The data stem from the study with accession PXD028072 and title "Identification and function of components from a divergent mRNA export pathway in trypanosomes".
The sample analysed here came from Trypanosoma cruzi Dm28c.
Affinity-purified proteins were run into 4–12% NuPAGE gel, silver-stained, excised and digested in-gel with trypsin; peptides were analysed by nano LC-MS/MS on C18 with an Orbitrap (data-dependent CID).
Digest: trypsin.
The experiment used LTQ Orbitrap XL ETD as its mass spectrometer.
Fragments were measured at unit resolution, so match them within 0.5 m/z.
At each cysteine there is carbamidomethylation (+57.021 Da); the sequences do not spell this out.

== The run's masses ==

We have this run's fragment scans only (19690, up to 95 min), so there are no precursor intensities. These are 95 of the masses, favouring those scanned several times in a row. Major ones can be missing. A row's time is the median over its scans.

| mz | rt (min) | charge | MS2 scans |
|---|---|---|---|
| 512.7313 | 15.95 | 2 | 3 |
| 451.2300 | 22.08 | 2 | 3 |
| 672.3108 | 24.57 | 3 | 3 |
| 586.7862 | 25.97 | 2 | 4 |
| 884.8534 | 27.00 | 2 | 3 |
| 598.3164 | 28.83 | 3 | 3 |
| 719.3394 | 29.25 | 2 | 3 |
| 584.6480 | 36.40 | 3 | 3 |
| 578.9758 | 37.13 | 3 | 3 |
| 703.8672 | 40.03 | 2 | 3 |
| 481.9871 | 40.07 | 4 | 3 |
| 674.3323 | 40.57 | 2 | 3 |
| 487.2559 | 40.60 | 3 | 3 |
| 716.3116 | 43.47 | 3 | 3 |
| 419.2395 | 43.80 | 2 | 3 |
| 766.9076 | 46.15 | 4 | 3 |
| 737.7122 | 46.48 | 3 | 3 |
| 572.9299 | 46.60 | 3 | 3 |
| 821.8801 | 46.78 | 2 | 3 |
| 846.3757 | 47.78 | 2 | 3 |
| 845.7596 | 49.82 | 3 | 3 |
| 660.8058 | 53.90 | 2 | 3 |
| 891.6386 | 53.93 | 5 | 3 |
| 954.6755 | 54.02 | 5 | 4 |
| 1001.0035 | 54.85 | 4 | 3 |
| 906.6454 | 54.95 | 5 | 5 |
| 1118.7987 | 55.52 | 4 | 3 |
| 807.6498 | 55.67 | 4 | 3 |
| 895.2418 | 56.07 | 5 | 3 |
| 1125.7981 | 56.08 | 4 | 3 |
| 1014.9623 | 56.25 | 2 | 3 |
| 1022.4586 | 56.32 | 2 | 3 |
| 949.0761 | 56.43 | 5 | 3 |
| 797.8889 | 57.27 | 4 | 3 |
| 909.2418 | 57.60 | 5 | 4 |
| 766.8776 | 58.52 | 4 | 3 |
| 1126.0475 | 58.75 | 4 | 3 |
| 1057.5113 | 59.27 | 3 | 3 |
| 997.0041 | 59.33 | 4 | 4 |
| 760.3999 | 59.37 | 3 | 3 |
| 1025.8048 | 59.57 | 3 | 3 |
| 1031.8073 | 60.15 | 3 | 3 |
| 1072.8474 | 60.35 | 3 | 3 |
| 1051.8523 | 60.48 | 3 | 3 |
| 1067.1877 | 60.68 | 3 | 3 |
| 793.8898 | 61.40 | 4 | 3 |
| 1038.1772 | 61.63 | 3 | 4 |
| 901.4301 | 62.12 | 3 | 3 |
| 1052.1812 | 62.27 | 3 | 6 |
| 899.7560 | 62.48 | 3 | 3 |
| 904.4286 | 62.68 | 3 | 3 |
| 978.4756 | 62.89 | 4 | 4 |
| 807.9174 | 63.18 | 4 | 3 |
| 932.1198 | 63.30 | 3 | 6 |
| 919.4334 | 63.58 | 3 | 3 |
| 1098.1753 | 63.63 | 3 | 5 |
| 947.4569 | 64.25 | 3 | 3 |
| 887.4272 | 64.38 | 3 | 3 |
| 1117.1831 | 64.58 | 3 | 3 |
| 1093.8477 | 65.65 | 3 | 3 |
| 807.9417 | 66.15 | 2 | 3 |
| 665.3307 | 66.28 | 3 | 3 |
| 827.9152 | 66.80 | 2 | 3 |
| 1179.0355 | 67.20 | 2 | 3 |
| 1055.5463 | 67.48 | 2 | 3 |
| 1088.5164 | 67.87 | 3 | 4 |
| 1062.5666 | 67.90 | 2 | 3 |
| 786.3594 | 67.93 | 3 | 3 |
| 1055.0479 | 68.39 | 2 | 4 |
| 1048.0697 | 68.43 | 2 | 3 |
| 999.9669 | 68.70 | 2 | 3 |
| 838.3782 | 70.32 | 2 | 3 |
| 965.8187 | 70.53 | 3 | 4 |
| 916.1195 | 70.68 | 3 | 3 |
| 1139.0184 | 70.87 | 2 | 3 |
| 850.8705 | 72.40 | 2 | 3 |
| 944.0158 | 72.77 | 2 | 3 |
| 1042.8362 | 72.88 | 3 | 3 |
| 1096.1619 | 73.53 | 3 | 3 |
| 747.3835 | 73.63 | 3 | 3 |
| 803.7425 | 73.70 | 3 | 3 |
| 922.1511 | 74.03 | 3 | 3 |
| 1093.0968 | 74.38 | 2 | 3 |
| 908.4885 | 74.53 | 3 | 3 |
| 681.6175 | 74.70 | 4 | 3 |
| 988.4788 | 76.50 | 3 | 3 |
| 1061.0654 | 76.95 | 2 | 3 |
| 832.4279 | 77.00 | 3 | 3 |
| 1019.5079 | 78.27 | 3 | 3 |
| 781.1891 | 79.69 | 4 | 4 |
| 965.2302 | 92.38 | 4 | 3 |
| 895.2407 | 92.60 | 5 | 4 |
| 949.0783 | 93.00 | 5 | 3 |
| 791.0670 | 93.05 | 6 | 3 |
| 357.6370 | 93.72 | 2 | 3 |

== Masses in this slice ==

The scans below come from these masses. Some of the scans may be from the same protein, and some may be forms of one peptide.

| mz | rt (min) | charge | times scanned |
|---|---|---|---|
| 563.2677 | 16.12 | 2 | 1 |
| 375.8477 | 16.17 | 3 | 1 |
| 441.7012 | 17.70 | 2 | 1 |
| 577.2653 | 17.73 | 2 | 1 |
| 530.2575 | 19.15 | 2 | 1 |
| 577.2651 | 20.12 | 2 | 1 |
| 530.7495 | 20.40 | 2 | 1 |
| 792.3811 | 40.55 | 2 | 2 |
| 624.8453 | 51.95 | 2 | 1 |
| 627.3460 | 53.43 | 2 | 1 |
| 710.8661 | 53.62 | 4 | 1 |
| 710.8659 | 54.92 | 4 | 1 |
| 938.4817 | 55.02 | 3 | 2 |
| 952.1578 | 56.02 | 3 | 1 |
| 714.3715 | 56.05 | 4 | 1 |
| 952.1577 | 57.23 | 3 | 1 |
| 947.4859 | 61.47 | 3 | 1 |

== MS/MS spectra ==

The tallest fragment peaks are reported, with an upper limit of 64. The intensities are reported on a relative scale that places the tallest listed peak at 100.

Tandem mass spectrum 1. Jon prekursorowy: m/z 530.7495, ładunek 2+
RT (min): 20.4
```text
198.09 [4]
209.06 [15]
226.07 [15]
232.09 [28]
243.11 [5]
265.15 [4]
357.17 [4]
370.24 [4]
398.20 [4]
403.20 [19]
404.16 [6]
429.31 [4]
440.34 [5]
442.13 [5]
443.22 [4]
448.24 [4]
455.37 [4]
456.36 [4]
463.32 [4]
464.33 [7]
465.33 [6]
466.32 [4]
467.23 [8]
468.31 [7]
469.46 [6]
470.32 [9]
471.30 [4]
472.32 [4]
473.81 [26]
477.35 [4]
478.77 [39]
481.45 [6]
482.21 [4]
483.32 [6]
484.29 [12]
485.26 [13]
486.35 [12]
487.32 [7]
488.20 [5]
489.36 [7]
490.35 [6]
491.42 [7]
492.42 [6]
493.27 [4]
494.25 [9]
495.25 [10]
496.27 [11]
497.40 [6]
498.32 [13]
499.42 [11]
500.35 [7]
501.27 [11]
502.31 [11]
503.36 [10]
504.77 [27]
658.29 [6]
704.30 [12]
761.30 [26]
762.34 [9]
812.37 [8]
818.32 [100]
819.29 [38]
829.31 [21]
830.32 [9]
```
Fragment ions:
232.09	y2+
403.20	y4+
704.30	y6+
761.30	y7+
818.32	y8+
473.81	y9++
243.11	b2+
357.17	b4+
658.29	b6+
829.31	b8+
226.07	b2-NH3+
812.37	b8-NH3+
404.16	y4+ M+1
762.34	y7+ M+1
819.29	y8+ M+1
830.32	b8+ M+1
Rank 1: NKGGWN(deam)GNGR
Confidence: 50%
Also possible: NKGGWNGN(deam)GR (45%)

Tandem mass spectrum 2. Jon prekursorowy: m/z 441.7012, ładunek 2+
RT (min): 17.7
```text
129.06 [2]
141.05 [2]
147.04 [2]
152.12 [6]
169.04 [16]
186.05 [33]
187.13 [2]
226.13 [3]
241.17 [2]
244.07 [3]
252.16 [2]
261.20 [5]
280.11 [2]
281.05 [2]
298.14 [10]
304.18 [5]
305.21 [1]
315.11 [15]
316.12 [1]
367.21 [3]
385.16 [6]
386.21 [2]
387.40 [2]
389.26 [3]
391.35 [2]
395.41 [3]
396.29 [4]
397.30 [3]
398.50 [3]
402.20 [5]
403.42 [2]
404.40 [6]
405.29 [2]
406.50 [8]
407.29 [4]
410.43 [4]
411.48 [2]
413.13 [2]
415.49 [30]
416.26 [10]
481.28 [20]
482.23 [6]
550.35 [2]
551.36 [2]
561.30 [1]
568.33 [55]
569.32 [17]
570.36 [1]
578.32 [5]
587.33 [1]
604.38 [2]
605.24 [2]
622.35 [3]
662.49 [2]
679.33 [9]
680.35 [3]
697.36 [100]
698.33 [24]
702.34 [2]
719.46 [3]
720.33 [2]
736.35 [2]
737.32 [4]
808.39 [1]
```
Fragment ions:
261.20	y2+
481.28	y4+
568.33	y5+
697.36	y6+
186.05	b2+
315.11	b3+
402.20	b4+
622.35	b6+
736.35	b7+
244.07	y2-NH3+
550.35	y5-H2O+
551.36	y5-NH3+
679.33	y6-H2O+
169.04	b2-NH3+
298.14	b3-NH3+
385.16	b4-NH3+
605.24	b6-NH3+
386.21	b4-NH3+ M+1
482.23	y4+ M+1
569.32	y5+ M+1
698.33	y6+ M+1
Rank 1: GQESGYNK
Confidence: 99%
Also possible: none

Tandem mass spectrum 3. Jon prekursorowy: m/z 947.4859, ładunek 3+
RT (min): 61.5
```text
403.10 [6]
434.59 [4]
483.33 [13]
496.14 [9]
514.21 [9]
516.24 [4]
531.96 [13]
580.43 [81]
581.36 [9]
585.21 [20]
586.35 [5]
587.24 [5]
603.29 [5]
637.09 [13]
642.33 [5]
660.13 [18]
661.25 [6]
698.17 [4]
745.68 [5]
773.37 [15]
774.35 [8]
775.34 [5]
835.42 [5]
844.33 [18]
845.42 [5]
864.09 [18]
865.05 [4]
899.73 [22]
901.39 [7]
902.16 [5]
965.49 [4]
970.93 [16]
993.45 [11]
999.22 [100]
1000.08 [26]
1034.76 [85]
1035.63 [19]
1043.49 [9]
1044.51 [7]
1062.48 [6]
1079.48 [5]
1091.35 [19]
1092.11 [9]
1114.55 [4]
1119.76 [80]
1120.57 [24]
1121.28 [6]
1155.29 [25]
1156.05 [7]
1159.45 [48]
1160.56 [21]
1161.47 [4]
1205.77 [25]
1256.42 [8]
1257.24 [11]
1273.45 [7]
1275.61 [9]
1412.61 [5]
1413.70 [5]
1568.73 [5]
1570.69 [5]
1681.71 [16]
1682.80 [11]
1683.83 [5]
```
Fragment ions:
434.59	y8++
965.49	y9+
483.33	y9++
1062.48	y10+
1159.45	y11+
580.43	y11++
835.42	y16++
864.09	y17++
899.73	y18++
970.93	y20++
999.22	y21++
1034.76	y22++
1091.35	y23++
1119.76	y24++
1155.29	y25++
1205.77	y26++
1256.42	y27++
603.29	b6+
660.13	b7+
773.37	b8+
844.33	b9+
901.39	b10+
1043.49	b12+
1412.61	b16+
1568.73	b18+
1681.71	b19+
585.21	b6-H2O+
403.10	a4+
531.96	b5+ or y10++
586.35	b6-H2O+ M+1
661.25	b7+ M+1
774.35	b8+ M+1
845.42	b9+ M+1
1044.51	b12+ M+1
1160.56	y11+ M+1
1413.70	b16+ M+1
1682.80	b19+ M+1
Rank 1: (fo)-ATETTAGIAGAAAGQLGVLPPPPGTEEHAK
Confidence: 85%
Also possible: none

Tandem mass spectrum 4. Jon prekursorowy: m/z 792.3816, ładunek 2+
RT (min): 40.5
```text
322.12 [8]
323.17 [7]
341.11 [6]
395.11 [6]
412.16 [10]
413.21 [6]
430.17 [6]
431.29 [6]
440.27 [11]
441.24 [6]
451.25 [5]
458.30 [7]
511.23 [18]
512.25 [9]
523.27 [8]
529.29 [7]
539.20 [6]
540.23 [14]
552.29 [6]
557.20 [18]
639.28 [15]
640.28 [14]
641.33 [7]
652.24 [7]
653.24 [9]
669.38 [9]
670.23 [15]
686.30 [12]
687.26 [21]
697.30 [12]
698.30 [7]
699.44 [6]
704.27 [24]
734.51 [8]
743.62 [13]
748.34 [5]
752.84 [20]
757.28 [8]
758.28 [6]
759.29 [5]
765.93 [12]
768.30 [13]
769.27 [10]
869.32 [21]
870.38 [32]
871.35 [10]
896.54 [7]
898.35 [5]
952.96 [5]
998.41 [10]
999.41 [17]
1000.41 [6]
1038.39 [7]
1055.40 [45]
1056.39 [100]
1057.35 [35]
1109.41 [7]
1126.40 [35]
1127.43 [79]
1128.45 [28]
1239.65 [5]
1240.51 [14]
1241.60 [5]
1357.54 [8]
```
Fragment ions:
322.12	y2+
451.25	y3+
552.29	y4+
639.28	y5+
768.30	y6+
869.32	y7+
998.41	y8+
1055.40	y9+
1126.40	y10+
1239.65	y11+
458.30	b5+
529.29	b6+
1038.39	y9-NH3+
1109.41	y10-NH3+
440.27	b5-H2O+
511.23	b6-H2O+
697.30	b8-H2O+
430.17	a5+
Rank 1: VSGTIAGETESTEFR
Confidence: 99%
Also possible: none

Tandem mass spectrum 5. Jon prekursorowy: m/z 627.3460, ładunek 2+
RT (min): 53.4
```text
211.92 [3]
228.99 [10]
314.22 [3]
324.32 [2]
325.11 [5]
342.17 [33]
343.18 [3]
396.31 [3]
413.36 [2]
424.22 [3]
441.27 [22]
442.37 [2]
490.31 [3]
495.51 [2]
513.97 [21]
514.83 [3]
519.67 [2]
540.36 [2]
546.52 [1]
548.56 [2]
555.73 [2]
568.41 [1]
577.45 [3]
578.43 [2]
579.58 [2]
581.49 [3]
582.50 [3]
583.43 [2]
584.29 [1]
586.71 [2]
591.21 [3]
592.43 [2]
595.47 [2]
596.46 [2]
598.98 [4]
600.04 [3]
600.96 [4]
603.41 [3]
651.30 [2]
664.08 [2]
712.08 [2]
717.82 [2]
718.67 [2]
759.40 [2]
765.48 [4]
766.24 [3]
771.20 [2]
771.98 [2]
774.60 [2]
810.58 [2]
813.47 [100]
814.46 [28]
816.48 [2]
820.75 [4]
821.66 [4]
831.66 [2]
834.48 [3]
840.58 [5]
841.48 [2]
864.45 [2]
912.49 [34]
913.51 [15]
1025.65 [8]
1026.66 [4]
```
Fragment ions:
490.31	y4+
603.41	y5+
813.47	y7+
912.49	y8+
1025.65	y9+
228.99	b2+
342.17	b3+
441.27	b4+
325.11	b3-NH3+
424.22	b4-NH3+
314.22	a3+
442.37	b4+ M+1
814.46	y7+ M+1
913.51	y8+ M+1
1026.66	y9+ M+1
Rank 1: NNIVPILEDAR
Confidence: 99%
Also possible: none

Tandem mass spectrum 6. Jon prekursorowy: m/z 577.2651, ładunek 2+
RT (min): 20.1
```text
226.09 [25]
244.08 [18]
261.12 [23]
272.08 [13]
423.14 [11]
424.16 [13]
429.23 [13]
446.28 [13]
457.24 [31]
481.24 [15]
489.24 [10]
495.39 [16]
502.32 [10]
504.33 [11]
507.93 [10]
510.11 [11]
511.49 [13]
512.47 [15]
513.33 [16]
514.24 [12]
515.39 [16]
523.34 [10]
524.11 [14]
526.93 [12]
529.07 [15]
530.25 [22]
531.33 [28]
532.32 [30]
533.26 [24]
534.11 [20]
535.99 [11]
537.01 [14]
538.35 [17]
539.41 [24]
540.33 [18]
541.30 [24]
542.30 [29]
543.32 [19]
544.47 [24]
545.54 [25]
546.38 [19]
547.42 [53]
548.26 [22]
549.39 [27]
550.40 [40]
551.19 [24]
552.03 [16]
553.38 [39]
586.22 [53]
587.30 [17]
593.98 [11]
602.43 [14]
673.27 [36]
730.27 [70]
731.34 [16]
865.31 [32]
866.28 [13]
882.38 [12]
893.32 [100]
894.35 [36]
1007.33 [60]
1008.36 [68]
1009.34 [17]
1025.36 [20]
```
Fragment ions:
261.12	y2+
424.16	y3+
481.24	y4+
882.38	y8+
272.08	b2+
457.24	b4+
586.22	b5+
673.27	b6+
730.27	b7+
893.32	b8+
1007.33	b9+
429.23	a4+
244.08	a2+ or y2-NH3+
865.31	y8-NH3+ or a8+
587.30	b5+ M+1
731.34	b7+ M+1
894.35	b8+ M+1
Rank 1: S(fo)RGQESGYNK
Confidence: 50%
Also possible: (fo)-SRGQESGYNK (40%)

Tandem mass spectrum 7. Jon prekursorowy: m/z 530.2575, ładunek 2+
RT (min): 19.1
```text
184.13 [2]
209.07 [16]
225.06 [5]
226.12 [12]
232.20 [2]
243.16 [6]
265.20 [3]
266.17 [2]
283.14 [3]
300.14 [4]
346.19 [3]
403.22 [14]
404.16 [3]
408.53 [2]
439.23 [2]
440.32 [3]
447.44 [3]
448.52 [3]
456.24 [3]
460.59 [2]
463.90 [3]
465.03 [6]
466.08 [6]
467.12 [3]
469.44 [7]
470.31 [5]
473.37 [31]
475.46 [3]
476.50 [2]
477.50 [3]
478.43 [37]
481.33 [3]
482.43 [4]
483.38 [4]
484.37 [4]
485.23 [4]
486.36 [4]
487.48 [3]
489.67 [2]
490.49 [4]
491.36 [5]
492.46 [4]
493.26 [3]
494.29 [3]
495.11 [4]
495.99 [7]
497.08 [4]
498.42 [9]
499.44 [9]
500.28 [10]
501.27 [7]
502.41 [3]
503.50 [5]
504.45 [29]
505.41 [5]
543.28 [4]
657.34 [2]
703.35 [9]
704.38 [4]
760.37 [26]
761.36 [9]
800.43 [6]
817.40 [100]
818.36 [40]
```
Fragment ions:
232.20	y2+
346.19	y3+
403.22	y4+
703.35	y6+
760.37	y7+
817.40	y8+
473.37	y9++
243.16	b2+
300.14	b3+
543.28	b5+
657.34	b6+
500.28	y5-NH3+
225.06	b2-H2O+
226.12	b2-NH3+
283.14	b3-NH3+
404.16	y4+ M+1
704.38	y6+ M+1
761.36	y7+ M+1
818.36	y8+ M+1
Rank 1: NKGGWNGNGR
Confidence: 99%
Also possible: none

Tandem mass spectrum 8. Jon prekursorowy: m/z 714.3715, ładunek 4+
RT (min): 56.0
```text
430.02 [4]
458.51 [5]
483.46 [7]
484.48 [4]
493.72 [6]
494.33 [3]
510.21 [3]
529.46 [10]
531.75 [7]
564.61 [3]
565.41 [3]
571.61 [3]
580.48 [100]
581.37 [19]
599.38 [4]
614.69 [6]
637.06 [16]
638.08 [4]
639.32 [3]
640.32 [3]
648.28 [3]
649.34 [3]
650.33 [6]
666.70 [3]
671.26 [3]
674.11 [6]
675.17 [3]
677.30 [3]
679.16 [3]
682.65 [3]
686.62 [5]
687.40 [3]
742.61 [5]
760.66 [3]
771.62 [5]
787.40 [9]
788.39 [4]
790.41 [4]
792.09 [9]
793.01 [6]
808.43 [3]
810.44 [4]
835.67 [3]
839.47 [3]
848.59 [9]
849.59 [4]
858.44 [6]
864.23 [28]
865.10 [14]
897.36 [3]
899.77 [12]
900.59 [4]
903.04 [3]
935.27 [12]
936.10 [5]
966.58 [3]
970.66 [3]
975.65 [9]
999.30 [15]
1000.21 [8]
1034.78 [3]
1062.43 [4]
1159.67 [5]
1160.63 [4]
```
Against scan 3, this peptide measures about 14.02 Da heavier. The peaks in common include that scan's y11+, y11++, y17++, y18++, y20++ and y21++. Moved by the same mass: scan 3's b8+ to 787.40, b9+ to 858.44.
Fragment ions:
1159.67	y11+
580.48	y11++
637.06	y12++
864.23	y17++
899.77	y18++
935.27	y19++
970.66	y20++
999.30	y21++
787.40	b8+
858.44	b9+
529.46	b12++
792.09	b18++
848.59	b19++
788.39	b8+ M+1
1160.63	y11+ M+1
Rank 1: (ac)-ATETTAGIAGAAAGQLGVLPPPPGTEEHAK
Confidence: 65%
Also possible: none

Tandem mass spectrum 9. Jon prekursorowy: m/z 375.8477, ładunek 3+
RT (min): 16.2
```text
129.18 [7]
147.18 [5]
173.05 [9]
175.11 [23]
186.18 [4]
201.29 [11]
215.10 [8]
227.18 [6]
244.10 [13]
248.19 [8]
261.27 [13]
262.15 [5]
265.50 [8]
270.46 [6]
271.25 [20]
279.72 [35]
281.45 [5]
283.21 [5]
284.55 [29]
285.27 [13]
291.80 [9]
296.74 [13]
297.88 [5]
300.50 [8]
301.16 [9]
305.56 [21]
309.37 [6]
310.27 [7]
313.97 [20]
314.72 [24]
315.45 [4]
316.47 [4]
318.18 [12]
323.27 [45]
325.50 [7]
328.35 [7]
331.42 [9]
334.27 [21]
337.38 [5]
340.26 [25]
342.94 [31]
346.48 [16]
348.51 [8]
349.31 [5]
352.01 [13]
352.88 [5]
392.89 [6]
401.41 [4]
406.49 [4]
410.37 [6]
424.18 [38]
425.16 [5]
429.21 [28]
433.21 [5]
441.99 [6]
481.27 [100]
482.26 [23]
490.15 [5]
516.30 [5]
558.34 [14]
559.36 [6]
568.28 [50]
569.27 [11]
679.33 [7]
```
Relative to scan 2, this peptide measures about 243.13 Da heavier. The peaks in common include scan 2's y2+, y4+ and y5+. Shifted by that mass: that scan's b2+ to 429.21 (b4+ here), b3+ to 558.34 (b5+ here).
Fragment ions:
147.18	y1+
261.27	y2+
424.18	y3+
481.27	y4+
568.28	y5+
284.55	y5++
244.10	b2+
301.16	b3+
429.21	b4+
558.34	b5+
279.72	b5++
323.27	b6++
352.01	b7++
679.33	y6-H2O+
340.26	y6-H2O++
342.94	b7-H2O++
425.16	y3+ M+1
482.26	y4+ M+1
559.36	b5+ M+1
569.27	y5+ M+1
Rank 1: SRGQESGYNK
Confidence: 99%
Also possible: none

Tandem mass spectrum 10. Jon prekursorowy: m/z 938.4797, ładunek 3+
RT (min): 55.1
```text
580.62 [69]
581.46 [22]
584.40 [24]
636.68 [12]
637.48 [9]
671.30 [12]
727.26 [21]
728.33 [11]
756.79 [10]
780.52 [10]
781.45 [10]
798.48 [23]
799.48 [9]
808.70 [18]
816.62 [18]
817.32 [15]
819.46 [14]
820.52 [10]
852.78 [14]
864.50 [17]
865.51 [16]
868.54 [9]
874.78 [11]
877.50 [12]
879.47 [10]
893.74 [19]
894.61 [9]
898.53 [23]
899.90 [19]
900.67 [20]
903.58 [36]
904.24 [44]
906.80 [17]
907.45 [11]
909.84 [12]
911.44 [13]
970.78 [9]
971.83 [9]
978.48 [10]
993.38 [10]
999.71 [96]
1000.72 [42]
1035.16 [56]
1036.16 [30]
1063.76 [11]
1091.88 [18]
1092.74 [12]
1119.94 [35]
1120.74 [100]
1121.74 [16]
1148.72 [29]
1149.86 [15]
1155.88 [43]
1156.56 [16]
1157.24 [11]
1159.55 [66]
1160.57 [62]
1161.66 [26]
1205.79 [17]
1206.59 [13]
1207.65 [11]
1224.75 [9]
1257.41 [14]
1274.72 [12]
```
Compared with scan 3, this peptide measures about 27.02 Da lighter. Recurring here: that scan's y11+, y11++, y17++, y18++, y21++, y22++ and y24++.
Fragment ions:
868.54	y8+
1159.55	y11+
580.62	y11++
864.50	y17++
899.90	y18++
999.71	y21++
1035.16	y22++
1119.94	y24++
1155.88	y25++
Rank 1: ATETTAGIAGAAAGQ(deam)LGVLPPPPGTEEHAK
Confidence: 70%
Also possible: none

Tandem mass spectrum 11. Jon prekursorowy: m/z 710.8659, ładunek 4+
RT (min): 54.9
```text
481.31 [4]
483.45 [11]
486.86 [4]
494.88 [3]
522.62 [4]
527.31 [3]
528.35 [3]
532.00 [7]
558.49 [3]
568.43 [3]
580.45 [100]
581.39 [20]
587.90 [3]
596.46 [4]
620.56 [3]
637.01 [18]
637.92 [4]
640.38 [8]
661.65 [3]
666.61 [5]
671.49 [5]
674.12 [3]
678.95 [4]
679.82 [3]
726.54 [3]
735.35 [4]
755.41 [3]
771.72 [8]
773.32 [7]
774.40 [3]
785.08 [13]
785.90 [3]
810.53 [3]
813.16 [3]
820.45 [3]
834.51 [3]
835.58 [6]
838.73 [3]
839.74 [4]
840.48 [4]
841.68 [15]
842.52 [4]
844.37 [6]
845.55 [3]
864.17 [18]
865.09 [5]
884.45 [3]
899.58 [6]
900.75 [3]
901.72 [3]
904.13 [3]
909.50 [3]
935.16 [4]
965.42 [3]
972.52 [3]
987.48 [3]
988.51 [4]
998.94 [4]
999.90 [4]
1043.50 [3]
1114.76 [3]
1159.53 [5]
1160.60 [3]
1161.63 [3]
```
Fragment ions:
965.42	y9+
483.45	y9++
1159.53	y11+
580.45	y11++
637.01	y12++
864.17	y17++
998.94	y21++
773.32	b8+
844.37	b9+
972.52	b11+
1043.50	b12+
785.08	b18++
841.68	b19++
774.40	b8+ M+1
845.55	b9+ M+1
1160.60	y11+ M+1
Rank 1: (fo)-ATETTAGIAGAAAGQLGVLPPPPGTEEHAK
Confidence: 15%
Also possible: ATETT(fo)AGIAGAAAGQLGVLPPPPGTEEHAK (5%); AT(fo)ETTAGIAGAAAGQLGVLPPPPGTEEHAK (5%); ATET(fo)TAGIAGAAAGQLGVLPPPPGTEEHAK (5%)

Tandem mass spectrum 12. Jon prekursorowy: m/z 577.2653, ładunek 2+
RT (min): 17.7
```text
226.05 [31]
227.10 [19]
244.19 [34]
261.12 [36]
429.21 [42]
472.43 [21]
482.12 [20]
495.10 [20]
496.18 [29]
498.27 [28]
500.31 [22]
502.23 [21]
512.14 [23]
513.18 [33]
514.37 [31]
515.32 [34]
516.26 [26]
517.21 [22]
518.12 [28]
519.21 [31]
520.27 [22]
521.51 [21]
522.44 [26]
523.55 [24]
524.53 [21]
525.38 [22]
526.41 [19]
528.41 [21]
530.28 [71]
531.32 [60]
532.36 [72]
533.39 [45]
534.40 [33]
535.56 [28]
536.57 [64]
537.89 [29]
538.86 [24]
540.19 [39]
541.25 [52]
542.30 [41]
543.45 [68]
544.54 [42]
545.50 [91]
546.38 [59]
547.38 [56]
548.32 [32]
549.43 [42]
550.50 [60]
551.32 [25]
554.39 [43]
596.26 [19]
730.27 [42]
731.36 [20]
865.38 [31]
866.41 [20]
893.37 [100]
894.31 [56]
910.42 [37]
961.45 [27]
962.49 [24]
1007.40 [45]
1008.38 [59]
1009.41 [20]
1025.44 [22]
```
Relative to scan 9, the neutral mass is about 27.99 Da heavier. Recurring here: that scan's b2+, b4+ and y2+. Shifted by that mass: that scan's y5+ to 596.26.
Fragment ions:
261.12	y2+
596.26	y5+
910.42	y8+
244.19	b2+
429.21	b4+
730.27	b7+
893.37	b8+
1007.40	b9+
731.36	b7+ M+1
894.31	b8+ M+1
Rank 1: SRGQES(fo)GYNK
Confidence: 85%
Also possible: none

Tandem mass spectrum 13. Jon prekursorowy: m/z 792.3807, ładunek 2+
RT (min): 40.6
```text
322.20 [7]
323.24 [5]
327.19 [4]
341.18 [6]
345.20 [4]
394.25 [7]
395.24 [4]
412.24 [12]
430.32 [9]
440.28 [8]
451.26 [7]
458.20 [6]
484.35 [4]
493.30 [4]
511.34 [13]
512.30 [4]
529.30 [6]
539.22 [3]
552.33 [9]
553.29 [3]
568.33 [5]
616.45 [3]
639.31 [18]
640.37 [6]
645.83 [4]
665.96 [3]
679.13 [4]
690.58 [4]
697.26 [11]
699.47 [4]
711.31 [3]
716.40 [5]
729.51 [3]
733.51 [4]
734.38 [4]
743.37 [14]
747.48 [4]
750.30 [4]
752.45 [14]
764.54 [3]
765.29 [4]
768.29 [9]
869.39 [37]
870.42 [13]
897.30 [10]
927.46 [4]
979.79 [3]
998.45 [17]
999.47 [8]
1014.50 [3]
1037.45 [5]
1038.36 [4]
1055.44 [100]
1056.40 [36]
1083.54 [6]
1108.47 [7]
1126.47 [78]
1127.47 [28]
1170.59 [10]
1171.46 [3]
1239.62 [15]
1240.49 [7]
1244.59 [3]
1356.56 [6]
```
Same precursor as scan 4 and at about the same time. The peaks in common include scan 4's y4+, y5+, y6+, y7+, y8+, y9+, y10+ and y11+.
Fragment ions:
322.20	y2+
451.26	y3+
552.33	y4+
639.31	y5+
768.29	y6+
869.39	y7+
998.45	y8+
1055.44	y9+
1126.47	y10+
1239.62	y11+
699.47	y13++
345.20	b4+
458.20	b5+
529.30	b6+
750.30	y6-H2O+
1037.45	y9-H2O+
1108.47	y10-H2O+
327.19	b4-H2O+
440.28	b5-H2O+
511.34	b6-H2O+
568.33	b7-H2O+
697.26	b8-H2O+
927.46	b10-H2O+
1014.50	b11-H2O+
1244.59	b13-H2O+
430.32	a5+
553.29	y4+ M+1
640.37	y5+ M+1
870.42	y7+ M+1
999.47	y8+ M+1
1056.40	y9+ M+1
1127.47	y10+ M+1
1240.49	y11+ M+1
Rank 1: VSGTIAGETESTEFR
Confidence: 99%
Also possible: none

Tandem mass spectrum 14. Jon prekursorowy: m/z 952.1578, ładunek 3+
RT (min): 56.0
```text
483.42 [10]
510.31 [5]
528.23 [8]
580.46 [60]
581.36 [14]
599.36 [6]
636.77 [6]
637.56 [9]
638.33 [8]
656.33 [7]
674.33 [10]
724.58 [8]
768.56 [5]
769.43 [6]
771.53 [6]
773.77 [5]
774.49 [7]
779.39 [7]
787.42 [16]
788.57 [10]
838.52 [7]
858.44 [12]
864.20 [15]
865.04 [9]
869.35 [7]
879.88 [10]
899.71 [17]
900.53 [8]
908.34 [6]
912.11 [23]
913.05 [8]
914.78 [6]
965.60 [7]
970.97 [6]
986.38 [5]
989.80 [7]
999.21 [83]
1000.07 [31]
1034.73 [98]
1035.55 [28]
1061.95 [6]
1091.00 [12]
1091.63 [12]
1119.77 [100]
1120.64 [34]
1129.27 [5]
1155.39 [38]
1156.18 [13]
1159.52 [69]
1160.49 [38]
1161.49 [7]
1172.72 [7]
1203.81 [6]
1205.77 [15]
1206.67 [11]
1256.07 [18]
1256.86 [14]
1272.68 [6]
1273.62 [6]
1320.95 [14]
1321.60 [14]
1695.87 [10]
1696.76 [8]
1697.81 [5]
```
Compared with scan 3, the neutral mass is about 14.02 Da heavier. Shared peaks include that scan's y18++, y21++, y22++, y23++, y24++, y25++, y26++ and y27++. Shifted by that mass: that scan's b7+ to 674.33, b8+ to 787.42, b9+ to 858.44, b19+ to 1695.87.
Fragment ions:
965.60	y9+
483.42	y9++
1159.52	y11+
580.46	y11++
1272.68	y12+
636.77	y12++
864.20	y17++
899.71	y18++
999.21	y21++
1034.73	y22++
1091.00	y23++
1119.77	y24++
1155.39	y25++
1205.77	y26++
1256.07	y27++
1320.95	y28++
914.78	y29+++
674.33	b7+
787.42	b8+
858.44	b9+
986.38	b11+
1695.87	b19+
528.23	b5-H2O+
599.36	b6-H2O+
656.33	b7-H2O+
769.43	b8-H2O+
788.57	b8+ M+1
1160.49	y11+ M+1
1273.62	y12+ M+1
1696.76	b19+ M+1
Rank 1: (ac)-ATETTAGIAGAAAGQLGVLPPPPGTEEHAK
Confidence: 80%
Also possible: none

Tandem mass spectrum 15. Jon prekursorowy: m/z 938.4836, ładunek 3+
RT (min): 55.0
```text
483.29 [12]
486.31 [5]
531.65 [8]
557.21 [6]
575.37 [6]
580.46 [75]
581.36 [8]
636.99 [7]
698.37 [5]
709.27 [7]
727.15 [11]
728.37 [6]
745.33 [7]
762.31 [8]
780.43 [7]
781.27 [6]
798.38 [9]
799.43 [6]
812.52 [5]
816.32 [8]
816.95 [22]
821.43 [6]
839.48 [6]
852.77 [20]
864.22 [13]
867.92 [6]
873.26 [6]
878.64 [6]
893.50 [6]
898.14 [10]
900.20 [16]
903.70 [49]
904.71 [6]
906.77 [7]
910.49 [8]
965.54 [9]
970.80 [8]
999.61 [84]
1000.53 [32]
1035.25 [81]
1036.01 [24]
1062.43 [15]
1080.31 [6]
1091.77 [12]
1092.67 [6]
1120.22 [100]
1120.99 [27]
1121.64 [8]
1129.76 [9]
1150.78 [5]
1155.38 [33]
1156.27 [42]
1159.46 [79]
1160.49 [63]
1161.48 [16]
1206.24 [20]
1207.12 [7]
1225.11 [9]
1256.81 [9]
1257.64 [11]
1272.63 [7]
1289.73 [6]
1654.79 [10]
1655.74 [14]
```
Against scan 3, this peptide measures about 27.01 Da lighter. Recurring here: scan 3's y20++, y21++, y22++, y23++, y24++, y25++, y26++ and y27++. Shifted by that mass: that scan's b19+ to 1654.79.
Fragment ions:
965.54	y9+
483.29	y9++
1062.43	y10+
531.65	y10++
1159.46	y11+
580.46	y11++
864.22	y17++
900.20	y18++
970.80	y20++
999.61	y21++
1035.25	y22++
1091.77	y23++
1120.22	y24++
1155.38	y25++
1206.24	y26++
1256.81	y27++
575.37	b6+
745.33	b8+
816.32	b9+
873.26	b10+
1654.79	b19+
557.21	b6-H2O+
727.15	b8-H2O+
798.38	b9-H2O+
1289.73	b28-H2O++
799.43	b9-H2O+ M+1
1160.49	y11+ M+1
Rank 1: ATETTAGIAGAAAGQ(deam)LGVLPPPPGTEEHAK
Confidence: 90%
Also possible: none

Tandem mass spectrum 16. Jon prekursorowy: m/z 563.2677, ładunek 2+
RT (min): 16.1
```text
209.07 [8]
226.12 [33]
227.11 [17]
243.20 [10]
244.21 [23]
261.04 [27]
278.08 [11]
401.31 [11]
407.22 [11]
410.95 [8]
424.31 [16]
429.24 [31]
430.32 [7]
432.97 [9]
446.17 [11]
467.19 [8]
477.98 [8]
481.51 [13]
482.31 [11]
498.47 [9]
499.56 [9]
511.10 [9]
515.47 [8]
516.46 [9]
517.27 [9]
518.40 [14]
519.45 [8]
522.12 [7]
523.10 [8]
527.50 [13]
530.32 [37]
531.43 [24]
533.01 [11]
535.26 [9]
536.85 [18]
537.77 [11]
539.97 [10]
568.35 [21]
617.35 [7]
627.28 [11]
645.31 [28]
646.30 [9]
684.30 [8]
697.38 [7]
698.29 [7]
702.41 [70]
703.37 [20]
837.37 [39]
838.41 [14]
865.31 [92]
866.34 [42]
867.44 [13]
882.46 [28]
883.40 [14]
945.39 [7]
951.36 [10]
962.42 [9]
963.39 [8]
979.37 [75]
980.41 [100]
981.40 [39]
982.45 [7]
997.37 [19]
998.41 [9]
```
Same neutral mass as scan 9, in a different charge state and at about the same time. Recurring here: scan 9's b2+, b4+, y3+ and y5+.
Fragment ions:
424.31	y3+
568.35	y5+
697.38	y6+
882.46	y8+
244.21	b2+
429.24	b4+
645.31	b6+
702.41	b7+
865.31	b8+
979.37	b9+
243.20	y2-H2O+
407.22	y3-NH3+
226.12	b2-H2O+
627.28	b6-H2O+
684.30	b7-H2O+
962.42	b9-NH3+
401.31	a4+
617.35	a6+
430.32	b4+ M+1
646.30	b6+ M+1
703.37	b7+ M+1
866.34	b8+ M+1
883.40	y8+ M+1
Rank 1: SRGQESGYNK
Confidence: 99%
Also possible: none

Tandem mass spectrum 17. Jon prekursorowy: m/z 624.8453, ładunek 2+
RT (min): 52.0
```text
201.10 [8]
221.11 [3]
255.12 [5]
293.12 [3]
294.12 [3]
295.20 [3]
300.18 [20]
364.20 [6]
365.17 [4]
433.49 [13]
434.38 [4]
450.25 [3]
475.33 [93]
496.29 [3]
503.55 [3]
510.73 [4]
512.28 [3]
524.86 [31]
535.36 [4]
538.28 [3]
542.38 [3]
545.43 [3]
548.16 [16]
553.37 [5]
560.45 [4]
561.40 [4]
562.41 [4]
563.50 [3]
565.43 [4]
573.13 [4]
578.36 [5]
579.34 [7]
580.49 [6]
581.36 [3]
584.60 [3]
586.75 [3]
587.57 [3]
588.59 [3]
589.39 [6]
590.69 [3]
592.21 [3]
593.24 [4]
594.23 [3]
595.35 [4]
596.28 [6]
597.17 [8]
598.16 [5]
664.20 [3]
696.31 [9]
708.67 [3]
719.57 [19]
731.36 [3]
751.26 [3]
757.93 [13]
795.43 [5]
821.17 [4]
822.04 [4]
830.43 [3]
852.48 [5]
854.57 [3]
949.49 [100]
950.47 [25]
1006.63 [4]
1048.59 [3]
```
Fragment ions:
496.29	y4+
696.31	y6+
795.43	y7+
852.48	y8+
949.49	y9+
475.33	y9++
1048.59	y10+
524.86	y10++
201.10	b2+
300.18	b3+
553.37	b6+
535.36	b6-H2O+
950.47	y9+ M+1
Rank 1: SLVPGVSIYGEK
Confidence: 99%
Also possible: none

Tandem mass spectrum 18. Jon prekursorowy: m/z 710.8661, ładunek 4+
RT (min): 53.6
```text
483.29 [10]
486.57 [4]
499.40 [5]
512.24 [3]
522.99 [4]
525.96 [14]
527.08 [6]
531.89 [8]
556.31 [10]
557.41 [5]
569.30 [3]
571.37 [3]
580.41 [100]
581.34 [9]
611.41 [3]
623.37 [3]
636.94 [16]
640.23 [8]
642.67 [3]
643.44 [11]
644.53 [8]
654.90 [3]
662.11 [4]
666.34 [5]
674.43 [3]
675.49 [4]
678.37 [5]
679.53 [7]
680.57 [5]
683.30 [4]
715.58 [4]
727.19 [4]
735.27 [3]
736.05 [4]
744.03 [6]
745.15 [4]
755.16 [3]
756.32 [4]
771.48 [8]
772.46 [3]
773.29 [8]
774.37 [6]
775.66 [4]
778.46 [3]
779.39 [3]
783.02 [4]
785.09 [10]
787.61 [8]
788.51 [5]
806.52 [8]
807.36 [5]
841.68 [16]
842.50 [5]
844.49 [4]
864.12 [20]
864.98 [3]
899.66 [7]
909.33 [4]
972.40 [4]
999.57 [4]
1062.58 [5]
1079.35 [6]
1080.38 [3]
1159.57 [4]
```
Fragment ions: none
Rank 1: no reliable match

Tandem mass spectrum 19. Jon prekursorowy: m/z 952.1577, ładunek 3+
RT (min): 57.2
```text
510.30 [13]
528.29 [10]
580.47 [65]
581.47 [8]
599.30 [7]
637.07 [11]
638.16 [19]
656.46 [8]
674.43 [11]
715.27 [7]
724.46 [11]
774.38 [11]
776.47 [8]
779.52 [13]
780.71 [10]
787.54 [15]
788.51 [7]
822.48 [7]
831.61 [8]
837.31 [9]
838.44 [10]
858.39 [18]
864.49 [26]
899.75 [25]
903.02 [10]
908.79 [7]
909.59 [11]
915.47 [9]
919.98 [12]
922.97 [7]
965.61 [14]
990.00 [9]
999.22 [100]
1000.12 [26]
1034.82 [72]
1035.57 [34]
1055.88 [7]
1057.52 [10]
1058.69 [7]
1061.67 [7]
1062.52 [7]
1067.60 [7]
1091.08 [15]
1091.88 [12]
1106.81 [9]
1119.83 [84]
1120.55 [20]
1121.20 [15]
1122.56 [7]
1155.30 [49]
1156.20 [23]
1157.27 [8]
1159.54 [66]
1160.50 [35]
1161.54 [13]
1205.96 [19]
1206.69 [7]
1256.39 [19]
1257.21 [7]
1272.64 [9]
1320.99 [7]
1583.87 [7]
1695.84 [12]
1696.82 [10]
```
Relative to scan 3, this peptide measures about 14.02 Da heavier. Recurring here: that scan's y18++, y21++, y22++, y23++, y24++, y25++, y26++ and y27++. Moved by the same mass: scan 3's b7+ to 674.43, b8+ to 787.54, b9+ to 858.39, b10+ to 915.47, b12+ to 1057.52.
Fragment ions:
965.61	y9+
1159.54	y11+
580.47	y11++
1272.64	y12+
637.07	y12++
715.27	y14++
899.75	y18++
999.22	y21++
1034.82	y22++
1091.08	y23++
1119.83	y24++
1155.30	y25++
1205.96	y26++
1256.39	y27++
1320.99	y28++
674.43	b7+
787.54	b8+
858.39	b9+
915.47	b10+
1057.52	b12+
1695.84	b19+
528.29	b5-H2O+
599.30	b6-H2O+
656.46	b7-H2O+
788.51	b8+ M+1
1058.69	b12+ M+1
1160.50	y11+ M+1
1696.82	b19+ M+1
Rank 1: (ac)-ATETTAGIAGAAAGQLGVLPPPPGTEEHAK
Confidence: 85%
Also possible: none

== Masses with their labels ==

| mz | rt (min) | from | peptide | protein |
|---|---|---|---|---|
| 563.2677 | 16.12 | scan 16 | SRGQESGYNK | Uncharacterized protein (V5BFQ6) |
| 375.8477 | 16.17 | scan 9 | SRGQESGYNK | Uncharacterized protein (V5BFQ6) |
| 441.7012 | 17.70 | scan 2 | GQESGYNK | Uncharacterized protein (V5BFQ6) |
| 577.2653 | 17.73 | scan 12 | SRGQES(fo)GYNK | Uncharacterized protein (V5BFQ6) |
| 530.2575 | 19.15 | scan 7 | NKGGWNGNGR | Uncharacterized protein (V5BFQ6) |
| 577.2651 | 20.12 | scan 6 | S(fo)RGQESGYNK (site uncertain) | Uncharacterized protein (V5BFQ6) |
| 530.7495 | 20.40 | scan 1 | NKGGWN(deam)GNGR (site uncertain) | Uncharacterized protein (V5BFQ6) |
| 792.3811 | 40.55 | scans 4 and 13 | VSGTIAGETESTEFR | Fibrillarin (V5BS95) |
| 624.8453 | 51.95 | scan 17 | SLVPGVSIYGEK | Fibrillarin (V5BS95) |
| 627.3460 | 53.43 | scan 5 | NNIVPILEDAR | Fibrillarin (V5BS95) |
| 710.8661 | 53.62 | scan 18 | unknown | - |
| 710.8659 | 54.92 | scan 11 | (fo)-ATETTAGIAGAAAGQLGVLPPPPGTEEHAK (only a guess) | Uncharacterized protein (V5BFQ6), if the peptide is right |
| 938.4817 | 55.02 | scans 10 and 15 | ATETTAGIAGAAAGQ(deam)LGVLPPPPGTEEHAK | Uncharacterized protein (V5BFQ6) |
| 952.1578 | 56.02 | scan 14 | (ac)-ATETTAGIAGAAAGQLGVLPPPPGTEEHAK (uncertain) | Uncharacterized protein (V5BFQ6), if the peptide is right |
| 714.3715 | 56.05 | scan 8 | (ac)-ATETTAGIAGAAAGQLGVLPPPPGTEEHAK (uncertain) | Uncharacterized protein (V5BFQ6), if the peptide is right |
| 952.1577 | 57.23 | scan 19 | (ac)-ATETTAGIAGAAAGQLGVLPPPPGTEEHAK | Uncharacterized protein (V5BFQ6) |
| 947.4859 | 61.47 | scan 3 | (fo)-ATETTAGIAGAAAGQLGVLPPPPGTEEHAK | Uncharacterized protein (V5BFQ6) |

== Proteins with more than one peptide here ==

- Scans 1, 2, 3, 6, 7, 9, 12, 15, 16 and 19: 4 peptides of Uncharacterized protein (TCDM_06825, V5BFQ6). These scans cover residues 497-526, 529-538 and 543-552 of its 562 residues. Scans 8, 10, 11 and 14 may belong here too.
- Scans 4, 5, 13 and 17: 3 peptides of Fibrillarin (TCDM_00499, V5BS95). These scans cover residues 73-84, 86-100 and 173-183 of its 284 residues.